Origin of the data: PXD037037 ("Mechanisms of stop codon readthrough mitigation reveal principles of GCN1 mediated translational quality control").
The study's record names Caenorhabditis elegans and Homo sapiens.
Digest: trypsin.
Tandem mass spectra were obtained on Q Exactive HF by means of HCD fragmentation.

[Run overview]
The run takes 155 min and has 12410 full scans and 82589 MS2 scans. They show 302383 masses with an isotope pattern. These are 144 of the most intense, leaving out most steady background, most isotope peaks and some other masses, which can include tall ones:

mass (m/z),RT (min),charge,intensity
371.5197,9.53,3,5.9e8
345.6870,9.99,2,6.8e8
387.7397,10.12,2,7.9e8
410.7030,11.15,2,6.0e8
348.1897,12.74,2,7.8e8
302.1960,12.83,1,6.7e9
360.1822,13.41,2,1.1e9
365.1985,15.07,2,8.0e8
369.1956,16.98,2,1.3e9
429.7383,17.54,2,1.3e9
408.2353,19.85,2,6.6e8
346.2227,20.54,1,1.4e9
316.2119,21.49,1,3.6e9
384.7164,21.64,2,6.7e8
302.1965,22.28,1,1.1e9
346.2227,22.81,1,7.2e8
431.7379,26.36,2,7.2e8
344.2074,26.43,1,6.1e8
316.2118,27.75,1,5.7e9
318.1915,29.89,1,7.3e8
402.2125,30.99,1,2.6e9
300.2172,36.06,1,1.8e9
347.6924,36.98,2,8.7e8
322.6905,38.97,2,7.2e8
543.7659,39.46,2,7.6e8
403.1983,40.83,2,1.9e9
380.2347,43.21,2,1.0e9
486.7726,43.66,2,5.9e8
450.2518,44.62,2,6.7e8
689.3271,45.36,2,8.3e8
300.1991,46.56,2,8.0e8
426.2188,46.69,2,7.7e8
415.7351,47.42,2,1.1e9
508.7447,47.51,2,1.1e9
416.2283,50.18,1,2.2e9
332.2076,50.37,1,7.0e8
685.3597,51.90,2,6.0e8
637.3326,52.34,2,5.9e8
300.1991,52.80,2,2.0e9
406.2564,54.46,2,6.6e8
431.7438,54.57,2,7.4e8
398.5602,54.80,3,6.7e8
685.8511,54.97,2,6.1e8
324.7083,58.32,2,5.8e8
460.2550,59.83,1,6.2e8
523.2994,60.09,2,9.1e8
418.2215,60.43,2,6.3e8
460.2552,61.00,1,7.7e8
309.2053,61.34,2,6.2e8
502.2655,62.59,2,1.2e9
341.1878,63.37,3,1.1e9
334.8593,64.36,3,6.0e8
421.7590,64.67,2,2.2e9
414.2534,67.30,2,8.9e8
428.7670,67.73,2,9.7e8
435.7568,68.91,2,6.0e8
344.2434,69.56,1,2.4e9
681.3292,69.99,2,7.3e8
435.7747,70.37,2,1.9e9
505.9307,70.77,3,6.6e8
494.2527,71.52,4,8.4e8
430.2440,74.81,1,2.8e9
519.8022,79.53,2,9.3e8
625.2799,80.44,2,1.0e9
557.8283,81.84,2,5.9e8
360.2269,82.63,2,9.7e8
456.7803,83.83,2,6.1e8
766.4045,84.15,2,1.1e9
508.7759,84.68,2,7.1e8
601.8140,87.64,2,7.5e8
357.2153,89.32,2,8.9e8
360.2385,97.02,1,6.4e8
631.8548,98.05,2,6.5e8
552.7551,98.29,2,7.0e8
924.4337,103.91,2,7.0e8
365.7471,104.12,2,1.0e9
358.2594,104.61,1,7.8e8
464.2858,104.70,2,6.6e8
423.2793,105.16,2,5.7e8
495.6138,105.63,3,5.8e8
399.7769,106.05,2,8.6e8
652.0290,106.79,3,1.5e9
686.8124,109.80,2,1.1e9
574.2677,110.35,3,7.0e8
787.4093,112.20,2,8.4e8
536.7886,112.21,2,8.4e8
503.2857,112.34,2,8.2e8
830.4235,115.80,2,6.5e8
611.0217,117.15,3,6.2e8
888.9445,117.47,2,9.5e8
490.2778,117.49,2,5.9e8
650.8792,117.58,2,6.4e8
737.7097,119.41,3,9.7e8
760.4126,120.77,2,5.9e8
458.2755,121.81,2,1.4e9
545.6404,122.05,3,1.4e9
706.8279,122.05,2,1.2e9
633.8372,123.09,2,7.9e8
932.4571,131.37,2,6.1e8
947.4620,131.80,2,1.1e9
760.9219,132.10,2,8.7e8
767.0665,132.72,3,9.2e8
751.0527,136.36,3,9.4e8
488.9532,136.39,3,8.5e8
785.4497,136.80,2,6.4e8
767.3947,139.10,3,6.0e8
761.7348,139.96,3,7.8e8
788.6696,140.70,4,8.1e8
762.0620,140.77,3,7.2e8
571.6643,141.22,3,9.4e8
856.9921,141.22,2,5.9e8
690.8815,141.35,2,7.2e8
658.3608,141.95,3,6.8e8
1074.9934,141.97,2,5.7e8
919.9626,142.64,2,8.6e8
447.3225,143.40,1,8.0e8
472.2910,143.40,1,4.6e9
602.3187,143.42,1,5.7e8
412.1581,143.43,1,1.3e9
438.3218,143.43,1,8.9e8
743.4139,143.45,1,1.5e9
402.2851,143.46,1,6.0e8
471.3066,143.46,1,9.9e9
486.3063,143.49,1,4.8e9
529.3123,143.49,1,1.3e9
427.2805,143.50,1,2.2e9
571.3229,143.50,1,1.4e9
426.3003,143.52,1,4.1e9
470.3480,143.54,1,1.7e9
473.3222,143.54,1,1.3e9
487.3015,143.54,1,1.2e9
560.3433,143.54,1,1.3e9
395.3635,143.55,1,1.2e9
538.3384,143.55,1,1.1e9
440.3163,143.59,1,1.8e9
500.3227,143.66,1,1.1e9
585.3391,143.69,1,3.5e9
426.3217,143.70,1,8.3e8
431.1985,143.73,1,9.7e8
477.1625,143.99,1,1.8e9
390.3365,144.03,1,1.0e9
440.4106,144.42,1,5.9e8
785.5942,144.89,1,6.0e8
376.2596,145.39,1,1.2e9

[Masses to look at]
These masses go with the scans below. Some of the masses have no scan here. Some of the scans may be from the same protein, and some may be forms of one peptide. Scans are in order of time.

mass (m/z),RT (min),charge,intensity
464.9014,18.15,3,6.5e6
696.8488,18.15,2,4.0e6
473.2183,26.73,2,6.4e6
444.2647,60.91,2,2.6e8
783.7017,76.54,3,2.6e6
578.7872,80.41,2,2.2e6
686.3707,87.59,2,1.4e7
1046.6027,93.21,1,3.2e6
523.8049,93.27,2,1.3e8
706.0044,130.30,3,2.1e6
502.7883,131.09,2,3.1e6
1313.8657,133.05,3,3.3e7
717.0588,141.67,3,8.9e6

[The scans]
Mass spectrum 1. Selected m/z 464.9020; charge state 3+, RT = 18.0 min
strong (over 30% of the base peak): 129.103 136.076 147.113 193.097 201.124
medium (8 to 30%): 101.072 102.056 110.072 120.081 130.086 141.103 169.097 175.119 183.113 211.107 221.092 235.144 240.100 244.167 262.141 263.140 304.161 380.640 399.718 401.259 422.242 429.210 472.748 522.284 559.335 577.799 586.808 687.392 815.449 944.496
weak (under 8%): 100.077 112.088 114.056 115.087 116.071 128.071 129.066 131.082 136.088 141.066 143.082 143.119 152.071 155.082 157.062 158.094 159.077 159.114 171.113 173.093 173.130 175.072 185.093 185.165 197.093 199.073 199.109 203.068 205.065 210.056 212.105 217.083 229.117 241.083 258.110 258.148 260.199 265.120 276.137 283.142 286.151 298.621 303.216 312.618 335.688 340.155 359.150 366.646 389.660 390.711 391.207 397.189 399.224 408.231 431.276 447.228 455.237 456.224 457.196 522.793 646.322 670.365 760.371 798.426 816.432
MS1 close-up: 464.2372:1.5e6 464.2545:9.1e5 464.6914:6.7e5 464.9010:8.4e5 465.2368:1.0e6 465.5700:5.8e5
Peptide call: GYEVEQQQQRK
Confidence in the match: 0.99
Interpreted peaks:
Imm-Q	101.072
Imm-E	102.056
Imm-R-NH3	112.088
y1-H2O	129.103
y1-NH3	130.086
Imm-Y	136.076
y1	147.113
a2	193.097
b2	221.092
y2	303.216
y5-NH3^2	335.688
y6-NH3^2	399.718
y6^2	408.231
y3	431.276
y7^2	472.748
y8^2	522.284
y4	559.335
y9-H2O^2	577.799
y9^2	586.808
y5-NH3	670.365
y5	687.392
y6-NH3	798.426
y6	815.449
y7	944.496

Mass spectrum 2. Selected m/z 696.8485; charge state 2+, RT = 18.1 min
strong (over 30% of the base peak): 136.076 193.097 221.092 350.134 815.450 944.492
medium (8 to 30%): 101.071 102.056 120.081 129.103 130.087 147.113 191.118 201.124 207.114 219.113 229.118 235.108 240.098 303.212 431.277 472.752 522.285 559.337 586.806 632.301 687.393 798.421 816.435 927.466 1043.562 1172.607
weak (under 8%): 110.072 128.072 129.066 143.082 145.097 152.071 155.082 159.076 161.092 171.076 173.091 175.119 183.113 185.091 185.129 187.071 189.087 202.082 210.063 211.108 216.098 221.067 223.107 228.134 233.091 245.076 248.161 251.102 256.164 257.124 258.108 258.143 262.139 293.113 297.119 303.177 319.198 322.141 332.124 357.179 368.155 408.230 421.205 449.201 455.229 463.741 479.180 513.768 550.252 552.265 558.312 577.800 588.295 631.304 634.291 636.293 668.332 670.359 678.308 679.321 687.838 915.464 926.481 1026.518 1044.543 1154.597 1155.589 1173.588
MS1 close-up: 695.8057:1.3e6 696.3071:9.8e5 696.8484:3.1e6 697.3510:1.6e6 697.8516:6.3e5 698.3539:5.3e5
The same neutral mass as scan 1, at another charge and at about the same time. The peaks in common include that scan's y4, y5, y6, y6^2, y7, y7^2, y8^2 and y9^2.
Peptide call: GYEVEQQQQRK
Confidence in the match: 0.99
Interpreted peaks:
Imm-Q	101.071
Imm-E	102.056
y1-H2O	129.103
y1-NH3	130.087
Imm-Y	136.076
y1	147.113
a2	193.097
EV-CO internal	201.124
EV-H2O internal	211.108
b2	221.092
EV internal	229.118
EQ-H2O internal	240.098
QQ internal	257.124
EQ internal	258.108
YE internal	293.113
y2	303.212
a3	322.141
b3-H2O	332.124
b3	350.134
VEQ internal	357.179
y6^2	408.230
y3	431.277
b4	449.201
y7-H2O^2	463.741
y7^2	472.752
y8-NH3^2	513.768
y8^2	522.285
y4	559.337
y9-H2O^2	577.800
y9^2	586.806
y10^2	668.332
y5-NH3	670.359
y5	687.393
parent-H2O^2	687.838
y6-NH3	798.421
y6	815.450
y7-H2O	926.481
y7-NH3	927.466
y7	944.492
y8	1043.562
y9-H2O	1154.597
y9-NH3	1155.589
y9	1172.607

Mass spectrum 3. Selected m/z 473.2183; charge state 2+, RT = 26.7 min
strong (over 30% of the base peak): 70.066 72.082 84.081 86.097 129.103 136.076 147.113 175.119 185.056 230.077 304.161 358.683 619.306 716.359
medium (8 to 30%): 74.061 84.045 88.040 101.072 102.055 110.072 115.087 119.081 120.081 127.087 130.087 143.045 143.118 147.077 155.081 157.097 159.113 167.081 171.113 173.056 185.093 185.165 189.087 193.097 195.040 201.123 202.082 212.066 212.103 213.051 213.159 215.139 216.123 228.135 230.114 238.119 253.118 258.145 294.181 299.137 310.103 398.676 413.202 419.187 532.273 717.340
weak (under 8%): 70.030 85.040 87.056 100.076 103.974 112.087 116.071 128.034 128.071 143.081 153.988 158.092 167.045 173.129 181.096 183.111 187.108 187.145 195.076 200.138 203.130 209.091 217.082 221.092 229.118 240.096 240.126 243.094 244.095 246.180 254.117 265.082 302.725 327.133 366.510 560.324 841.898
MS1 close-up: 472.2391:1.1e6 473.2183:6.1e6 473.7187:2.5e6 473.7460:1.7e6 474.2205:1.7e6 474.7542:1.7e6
Peptide call: DNPSIDER
Confidence in the match: 0.99
Interpreted peaks:
Imm-P	70.066
Imm-E-H2O	84.045
Imm-L/I	86.097
Imm-N	87.056
a1	88.040
Imm-E	102.055
Imm-R-NH3	112.087
PS-CO internal	157.097
y1-NH3	158.092
PS-H2O internal	167.081
SI-CO internal	173.129
y1	175.119
SI-H2O internal	183.111
PS internal	185.093
SI internal	201.123
a2	202.082
b2-H2O	212.066
NP internal	212.103
b2-NH3	213.051
ID internal	229.118
b2	230.077
a3	299.137
y2	304.161
b3-NH3	310.103
b3	327.133
y6^2	358.683
PSID internal	413.202
y3	419.187
y4	532.273
y5	619.306
y6	716.359

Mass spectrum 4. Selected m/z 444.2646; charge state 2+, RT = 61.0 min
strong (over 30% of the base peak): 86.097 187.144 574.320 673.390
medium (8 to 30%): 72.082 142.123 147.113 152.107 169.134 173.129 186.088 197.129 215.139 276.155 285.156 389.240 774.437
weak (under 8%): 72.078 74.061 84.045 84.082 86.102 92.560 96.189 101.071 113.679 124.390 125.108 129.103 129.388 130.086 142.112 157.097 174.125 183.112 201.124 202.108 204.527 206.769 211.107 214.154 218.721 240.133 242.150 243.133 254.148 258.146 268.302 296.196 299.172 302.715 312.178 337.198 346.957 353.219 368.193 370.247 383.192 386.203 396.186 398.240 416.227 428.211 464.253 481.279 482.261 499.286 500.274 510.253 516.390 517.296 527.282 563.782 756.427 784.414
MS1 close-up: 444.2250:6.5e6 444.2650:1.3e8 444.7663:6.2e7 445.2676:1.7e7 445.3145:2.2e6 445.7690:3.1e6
Peptide call: LTVGQLEK
Confidence in the match: 0.99
Interpreted peaks:
Imm-V	72.082
Imm-T	74.061
Imm-E-H2O	84.045
Imm-K-NH3	84.082
Imm-L/I	86.097
Imm-Q	101.071
y1-H2O	129.103
y1-NH3	130.086
y1	147.113
VG internal	157.097
TV-CO internal	173.129
TV-H2O internal	183.112
GQ internal	186.088
a2	187.144
b2-H2O	197.129
TV internal	201.124
QL-CO internal	214.154
b2	215.139
QL internal	242.150
LE internal	243.133
y2-H2O	258.146
y2	276.155
VGQ internal	285.156
b3-H2O	296.196
GQL internal	299.172
y6^2	337.198
b4-H2O	353.219
TVGQ internal	386.203
y3	389.240
VGQL internal	398.240
GQLE internal	428.211
b5-H2O	481.279
b5-NH3	482.261
b5	499.286
y4-NH3	500.274
y4	517.296
y5	574.320
y6	673.390
y7-H2O	756.427
y7	774.437

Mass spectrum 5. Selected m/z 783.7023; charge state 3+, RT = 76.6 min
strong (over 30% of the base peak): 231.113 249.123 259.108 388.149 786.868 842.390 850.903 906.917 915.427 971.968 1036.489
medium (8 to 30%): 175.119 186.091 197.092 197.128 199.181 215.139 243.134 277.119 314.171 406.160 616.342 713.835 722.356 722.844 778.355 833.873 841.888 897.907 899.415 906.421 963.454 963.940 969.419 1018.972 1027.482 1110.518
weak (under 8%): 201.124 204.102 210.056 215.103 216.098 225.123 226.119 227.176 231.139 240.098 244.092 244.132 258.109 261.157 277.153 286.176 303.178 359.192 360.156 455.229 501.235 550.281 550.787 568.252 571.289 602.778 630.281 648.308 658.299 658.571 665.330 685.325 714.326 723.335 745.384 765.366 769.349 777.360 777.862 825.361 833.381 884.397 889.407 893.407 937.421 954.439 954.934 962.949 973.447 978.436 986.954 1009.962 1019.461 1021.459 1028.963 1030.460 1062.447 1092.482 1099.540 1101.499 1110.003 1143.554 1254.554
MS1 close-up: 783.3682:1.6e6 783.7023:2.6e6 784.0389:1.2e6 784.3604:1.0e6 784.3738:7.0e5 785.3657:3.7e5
Peptide call: EFELEQENTESRREYFNK with an M+1 precursor
Confidence in the match: 0.99
Interpreted peaks:
EL-CO internal	215.139
NT internal	216.098
EL-H2O internal	225.123
EQ-H2O internal	240.098
EL internal	243.134
EN internal	244.092
y2-NH3	244.132
a2	249.123
EQ internal	258.109
b2-H2O	259.108
y2	261.157
b2	277.119
b3-H2O	388.149
b3	406.160
b4-H2O	501.235
y8^2	550.281
y8^2 M+1	550.787
y4	571.289
b5-H2O	630.281
y10^2	665.330
y11-NH3^2	713.835
y11^2	722.356
parent-H2O^3	777.360
y12-H2O^2	777.862
y12-NH3^2	778.355
y12^2	786.868
y13-H2O^2	841.888
y13-NH3^2	842.390
y13^2	850.903
b14^2	889.407
y14-H2O^2	906.421
y14-NH3^2	906.917
y14^2	915.427
y15-H2O^2	962.949
y15-NH3^2	963.454
y15^2	971.968
y16-H2O^2	1027.482
y16^2	1036.489
b17-H2O^2	1092.482
b17^2	1101.499

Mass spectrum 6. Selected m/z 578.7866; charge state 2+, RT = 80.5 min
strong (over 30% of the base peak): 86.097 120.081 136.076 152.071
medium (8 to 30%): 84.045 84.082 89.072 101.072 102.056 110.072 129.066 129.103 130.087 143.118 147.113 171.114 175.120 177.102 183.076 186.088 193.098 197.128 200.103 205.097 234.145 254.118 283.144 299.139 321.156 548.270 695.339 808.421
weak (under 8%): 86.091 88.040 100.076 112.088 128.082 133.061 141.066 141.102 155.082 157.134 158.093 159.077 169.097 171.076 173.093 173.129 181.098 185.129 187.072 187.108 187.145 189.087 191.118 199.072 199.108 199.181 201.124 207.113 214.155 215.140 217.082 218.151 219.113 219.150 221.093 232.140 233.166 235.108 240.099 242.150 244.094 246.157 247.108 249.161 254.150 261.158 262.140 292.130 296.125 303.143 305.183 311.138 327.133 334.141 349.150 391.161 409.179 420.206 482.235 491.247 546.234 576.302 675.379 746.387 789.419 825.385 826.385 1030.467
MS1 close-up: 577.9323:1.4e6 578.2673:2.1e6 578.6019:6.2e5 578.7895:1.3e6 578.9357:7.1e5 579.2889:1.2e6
Peptide call: GAGYLFGADASK
Confidence in the match: 0.99
Interpreted peaks:
Imm-K-NH3	84.082
Imm-L/I	86.097
Imm-D	88.040
a2	101.072
Imm-F	120.081
b2	129.066
y1-H2O	129.103
y1-NH3	130.087
Imm-Y	136.076
AS-H2O internal	141.066
y1	147.113
a3	158.093
AS internal	159.077
FG-CO internal	177.102
b3	186.088
AD internal	187.072
GY-CO internal	193.098
FG internal	205.097
GY internal	221.093
LF-CO internal	233.166
y2	234.145
GAD internal	244.094
LF internal	261.158
AGY internal	292.130
y3	305.183
a4	321.156
b4	349.150
FGAD internal	391.161
y4	420.206
y5	491.247
y6	548.270
y7	695.339
y8	808.421

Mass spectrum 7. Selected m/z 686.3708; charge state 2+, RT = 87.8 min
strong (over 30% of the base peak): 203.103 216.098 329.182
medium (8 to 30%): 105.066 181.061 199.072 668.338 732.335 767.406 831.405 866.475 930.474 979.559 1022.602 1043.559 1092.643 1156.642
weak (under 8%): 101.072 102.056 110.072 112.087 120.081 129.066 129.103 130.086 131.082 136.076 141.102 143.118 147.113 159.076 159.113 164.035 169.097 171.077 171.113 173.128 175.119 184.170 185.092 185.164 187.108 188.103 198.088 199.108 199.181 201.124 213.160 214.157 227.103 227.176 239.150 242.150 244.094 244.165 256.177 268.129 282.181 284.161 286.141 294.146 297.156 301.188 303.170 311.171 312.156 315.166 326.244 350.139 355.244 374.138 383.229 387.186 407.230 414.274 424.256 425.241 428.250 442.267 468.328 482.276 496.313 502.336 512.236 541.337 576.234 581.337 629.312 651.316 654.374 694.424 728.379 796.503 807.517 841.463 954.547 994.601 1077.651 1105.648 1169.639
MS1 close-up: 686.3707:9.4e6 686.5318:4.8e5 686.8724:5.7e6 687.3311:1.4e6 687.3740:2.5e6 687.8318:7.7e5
Peptide call: SQLLVVRPEM[Oxidation]PS
Confidence in the match: 0.99
Interpreted peaks:
Imm-Q	101.072
Imm-E	102.056
Imm-R-NH3	112.087
y2-H2O	185.092
LV-CO internal	185.164
a2	188.103
b2-H2O	198.088
b2-NH3	199.072
PE-CO internal	199.108
LL-CO internal	199.181
y2	203.103
LV internal	213.160
QL-CO internal	214.157
b2	216.098
PE internal	227.103
LL internal	227.176
QL internal	242.150
VR internal	256.177
y3-CH4SO	286.141
a3	301.188
b3-H2O	311.171
b3-NH3	312.156
LLV internal	326.244
b3	329.182
y3	350.139
VVR internal	355.244
PEM[Oxidation] internal	374.138
a4	414.274
b4-H2O	424.256
b4-NH3	425.241
b4	442.267
LVVR internal	468.328
VRPE internal	482.276
y5-CH4SO	512.236
b5	541.337
y5	576.234
parent-CH4SO^2	654.374
y6-CH4SO	668.338
y6	732.335
y7-CH4SO	767.406
b7	796.503
y7	831.405
y8-CH4SO	866.475
y8	930.474
y9-CH4SO	979.559
a9	994.601
b9	1022.602
y9	1043.559
y10-CH4SO	1092.643
y10	1156.642
b10	1169.639

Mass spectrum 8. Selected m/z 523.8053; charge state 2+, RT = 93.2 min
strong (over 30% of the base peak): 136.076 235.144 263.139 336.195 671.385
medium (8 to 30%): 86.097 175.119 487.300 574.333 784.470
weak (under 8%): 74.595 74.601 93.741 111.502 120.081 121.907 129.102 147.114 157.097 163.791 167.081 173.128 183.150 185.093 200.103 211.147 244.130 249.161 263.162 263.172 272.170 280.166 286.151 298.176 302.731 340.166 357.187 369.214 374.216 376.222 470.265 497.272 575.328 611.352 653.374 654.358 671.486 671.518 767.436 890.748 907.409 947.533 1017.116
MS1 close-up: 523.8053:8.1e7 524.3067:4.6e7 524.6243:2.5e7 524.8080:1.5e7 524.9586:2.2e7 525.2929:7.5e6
Peptide call: VYLPSIAQR
Confidence in the match: 0.99
Interpreted peaks:
Imm-L/I	86.097
Imm-Y	136.076
PS-CO internal	157.097
PS-H2O internal	167.081
y1	175.119
LP-CO internal	183.150
PS internal	185.093
AQ internal	200.103
LP internal	211.147
a2	235.144
b2	263.139
LPS-H2O internal	280.166
y2-NH3	286.151
LPS internal	298.176
y6^2	336.195
y3-NH3	357.187
PSIA internal	369.214
y3	374.216
b3	376.222
y4	487.300
PSIAQ internal	497.272
y5	574.333
y6-H2O	653.374
y6-NH3	654.358
y6	671.385
y7-NH3	767.436
y7	784.470
y8	947.533

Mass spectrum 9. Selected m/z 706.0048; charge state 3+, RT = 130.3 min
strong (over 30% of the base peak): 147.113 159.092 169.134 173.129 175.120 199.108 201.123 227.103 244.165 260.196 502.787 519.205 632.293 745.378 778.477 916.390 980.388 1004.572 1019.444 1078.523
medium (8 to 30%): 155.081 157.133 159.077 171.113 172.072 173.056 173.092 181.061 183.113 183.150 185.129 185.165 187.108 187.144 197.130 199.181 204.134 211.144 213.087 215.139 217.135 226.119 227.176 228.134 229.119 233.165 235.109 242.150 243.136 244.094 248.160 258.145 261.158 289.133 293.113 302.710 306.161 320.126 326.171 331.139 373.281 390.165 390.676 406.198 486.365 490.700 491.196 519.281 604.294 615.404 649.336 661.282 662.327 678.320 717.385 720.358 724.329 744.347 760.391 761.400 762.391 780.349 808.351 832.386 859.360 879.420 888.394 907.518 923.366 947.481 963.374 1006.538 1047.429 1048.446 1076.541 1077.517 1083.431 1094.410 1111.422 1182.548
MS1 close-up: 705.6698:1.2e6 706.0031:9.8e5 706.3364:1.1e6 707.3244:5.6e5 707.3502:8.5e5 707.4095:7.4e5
Peptide call: NM[Oxidation]DRQFN[Deamidated]GMPEYELLIK with an M+1 precursor
Confidence in the match: 0.90
Interpreted peaks:
y1	147.113
y3^2	187.144
y2	260.196
FN[Deamidated]G internal	320.126
b5^2	331.139
y3	373.281
PEY internal	390.165
YEL internal	406.198
y4	486.365
b8^2	490.700
y8^2	502.787
PEYE internal	519.205
YELL internal	519.281
y5	615.404
PEYEL internal	632.293
b5	661.282
b6-CH4SO	744.347
PEYELL internal	745.378
y6	778.477
a6	780.349
b6	808.351
y7	907.518
b8-CH4SO	916.390
b7	923.366
b8-NH3	963.374
b8	980.388
y8	1004.572
b9-CH4SO	1047.429
a9	1083.431
b9-NH3	1094.410
b9	1111.422

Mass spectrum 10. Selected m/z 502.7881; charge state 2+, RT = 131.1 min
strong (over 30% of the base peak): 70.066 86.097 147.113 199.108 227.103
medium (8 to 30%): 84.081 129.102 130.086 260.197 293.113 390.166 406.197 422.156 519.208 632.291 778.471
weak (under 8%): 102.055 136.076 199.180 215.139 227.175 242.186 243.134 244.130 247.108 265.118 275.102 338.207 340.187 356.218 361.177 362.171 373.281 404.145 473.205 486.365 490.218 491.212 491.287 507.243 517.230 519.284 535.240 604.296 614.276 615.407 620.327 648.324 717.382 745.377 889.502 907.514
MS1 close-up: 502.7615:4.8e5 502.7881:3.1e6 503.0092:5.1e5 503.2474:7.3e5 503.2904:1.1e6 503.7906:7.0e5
Peptide call: PEYELLIK
Confidence in the match: 0.99
Interpreted peaks:
Imm-P	70.066
Imm-K-NH3	84.081
Imm-L/I	86.097
Imm-E	102.055
y1-H2O	129.102
y1-NH3	130.086
Imm-Y	136.076
y1	147.113
a2	199.108
LL-CO internal	199.180
EL-CO internal	215.139
b2	227.103
LL internal	227.175
y2-H2O	242.186
EL internal	243.134
y2	260.197
EY-CO internal	265.118
EY-H2O internal	275.102
EY internal	293.113
ELL-H2O internal	338.207
ELL internal	356.218
a3	362.171
y3	373.281
b3	390.166
EYE-H2O internal	404.145
YEL internal	406.197
EYE internal	422.156
y4	486.365
a4	491.212
b4	519.208
YELL internal	519.284
EYEL internal	535.240
a5	604.296
b5-H2O	614.276
y5	615.407
b5	632.291
a6	717.382
b6	745.377
y6	778.471
y7-H2O	889.502
y7	907.514

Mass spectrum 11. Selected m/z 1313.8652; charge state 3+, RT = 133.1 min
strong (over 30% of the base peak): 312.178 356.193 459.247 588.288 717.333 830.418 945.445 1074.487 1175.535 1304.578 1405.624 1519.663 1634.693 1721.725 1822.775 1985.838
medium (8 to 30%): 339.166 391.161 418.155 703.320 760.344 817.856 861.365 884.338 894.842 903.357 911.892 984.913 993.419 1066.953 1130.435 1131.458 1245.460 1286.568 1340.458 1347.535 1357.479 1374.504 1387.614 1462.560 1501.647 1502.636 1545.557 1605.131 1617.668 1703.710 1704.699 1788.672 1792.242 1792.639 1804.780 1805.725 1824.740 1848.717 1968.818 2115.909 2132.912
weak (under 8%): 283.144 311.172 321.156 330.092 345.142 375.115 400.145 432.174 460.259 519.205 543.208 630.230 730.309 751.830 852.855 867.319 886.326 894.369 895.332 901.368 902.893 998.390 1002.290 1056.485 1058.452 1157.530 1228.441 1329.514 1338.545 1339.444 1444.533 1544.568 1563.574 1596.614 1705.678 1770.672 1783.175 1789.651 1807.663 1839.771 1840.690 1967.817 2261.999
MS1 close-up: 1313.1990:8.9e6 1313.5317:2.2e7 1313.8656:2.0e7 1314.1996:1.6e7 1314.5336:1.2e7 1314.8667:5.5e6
Peptide call: QLC[Carbamidomethyl]GLC[Carbamidomethyl]GNNDDESTNEFYTSDNTETEDIEEFHR
Confidence in the match: 0.99
Interpreted peaks:
y2	312.178
TNE internal	345.142
NEF internal	391.161
TSDN internal	418.155
ESTN internal	432.174
y3	459.247
y4	588.288
y11^2	703.320
y5	717.333
y12-NH3^2	751.830
y12^2	760.344
y13^2	817.856
y6	830.418
y14-NH3^2	852.855
y14^2	861.365
y15-H2O^2	902.893
y15^2	911.892
y7	945.445
y16-NH3^2	984.913
y16^2	993.419
y8-H2O	1056.485
y17-NH3^2	1058.452
y17^2	1066.953
y8	1074.487
y9-H2O	1157.530
y9	1175.535
y10-H2O	1286.568
y10	1304.578
y22-NH3^2	1338.545
y11-H2O	1387.614
y11	1405.624
y12-H2O	1501.647
y12-NH3	1502.636
y12	1519.663
y13-NH3	1617.668
y13	1634.693
y14-H2O	1703.710
y14-NH3	1704.699
y14	1721.725
y15-H2O	1804.780
y15	1822.775
y16-H2O	1967.817
y16-NH3	1968.818
y16	1985.838
y17	2132.912

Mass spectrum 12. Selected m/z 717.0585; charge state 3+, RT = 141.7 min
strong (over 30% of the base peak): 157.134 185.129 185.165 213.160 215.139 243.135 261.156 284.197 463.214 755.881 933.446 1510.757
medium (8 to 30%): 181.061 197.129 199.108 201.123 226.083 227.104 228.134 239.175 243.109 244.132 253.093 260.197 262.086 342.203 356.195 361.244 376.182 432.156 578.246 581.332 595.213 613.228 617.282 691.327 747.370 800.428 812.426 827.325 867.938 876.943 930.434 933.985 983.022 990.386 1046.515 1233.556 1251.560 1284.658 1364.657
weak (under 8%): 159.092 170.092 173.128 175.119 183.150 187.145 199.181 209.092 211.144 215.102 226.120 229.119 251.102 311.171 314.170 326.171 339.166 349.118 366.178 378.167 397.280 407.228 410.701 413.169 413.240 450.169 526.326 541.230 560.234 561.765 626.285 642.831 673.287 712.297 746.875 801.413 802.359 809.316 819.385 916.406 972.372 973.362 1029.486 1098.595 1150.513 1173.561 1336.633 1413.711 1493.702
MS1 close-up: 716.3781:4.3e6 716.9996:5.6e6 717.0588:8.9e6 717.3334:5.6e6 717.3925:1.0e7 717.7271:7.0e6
Peptide call: AIVIELPEGEVRFDGYTIK
Confidence in the match: 0.99
Interpreted peaks:
a2	157.134
b2	185.129
y2	260.197
b3	284.197
VIE internal	342.203
y3	361.244
b4	397.280
PEGE internal	413.169
b5	526.326
y5	581.332
y11^2	642.831
y13-H2O^2	746.875
y13-NH3^2	747.370
y13^2	755.881
y14^2	812.426
y15-H2O^2	867.938
y15^2	876.943
y17^2	983.022
y9	1098.595
y11	1284.658
y12	1413.711
y13	1510.757

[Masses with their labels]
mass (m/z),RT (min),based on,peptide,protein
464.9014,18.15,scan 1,GYEVEQQQQRK,vit-2
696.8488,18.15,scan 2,GYEVEQQQQRK,vit-2
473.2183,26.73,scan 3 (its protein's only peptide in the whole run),DNPSIDER,Transmembrane protein 256 homolog (Q9U2Z9) (rests on one peptide)
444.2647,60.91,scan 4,LTVGQLEK,vit-2 (or a close relative)
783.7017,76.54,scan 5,EFELEQENTESRREYFNK with an M+1 precursor,vit-2
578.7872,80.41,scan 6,GAGYLFGADASK,pph-4.1
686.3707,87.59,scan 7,SQLLVVRPEM[Oxidation]PS,vit-2 (or a close relative)
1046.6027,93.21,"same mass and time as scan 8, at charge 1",VYLPSIAQR,vit-2 (or a close relative)
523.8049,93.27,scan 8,VYLPSIAQR,vit-2 (or a close relative)
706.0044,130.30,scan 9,NM[Oxidation]DRQFN[Deamidated]GMPEYELLIK with an M+1 precursor,vit-2
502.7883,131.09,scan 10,PEYELLIK,vit-2 (or a close relative)
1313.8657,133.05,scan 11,QLC[Carbamidomethyl]GLC[Carbamidomethyl]GNNDDESTNEFYTSDNTETEDIEEFHR,vit-2
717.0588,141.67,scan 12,AIVIELPEGEVRFDGYTIK,vit-2

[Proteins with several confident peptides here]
- Scans 1, 2, 4, 5, 7, 8, 9, 10, 11 and 12: 9 peptides of Vitellogenin-2 (vit-2, P05690). These scans cover residues 1026-1033, 1048-1065, 1129-1140, 1187-1203, 1288-1296, 1406-1424, 1435-1467 and 1556-1566 of its 1613 residues. 4 of the peptides could also come from a close relative.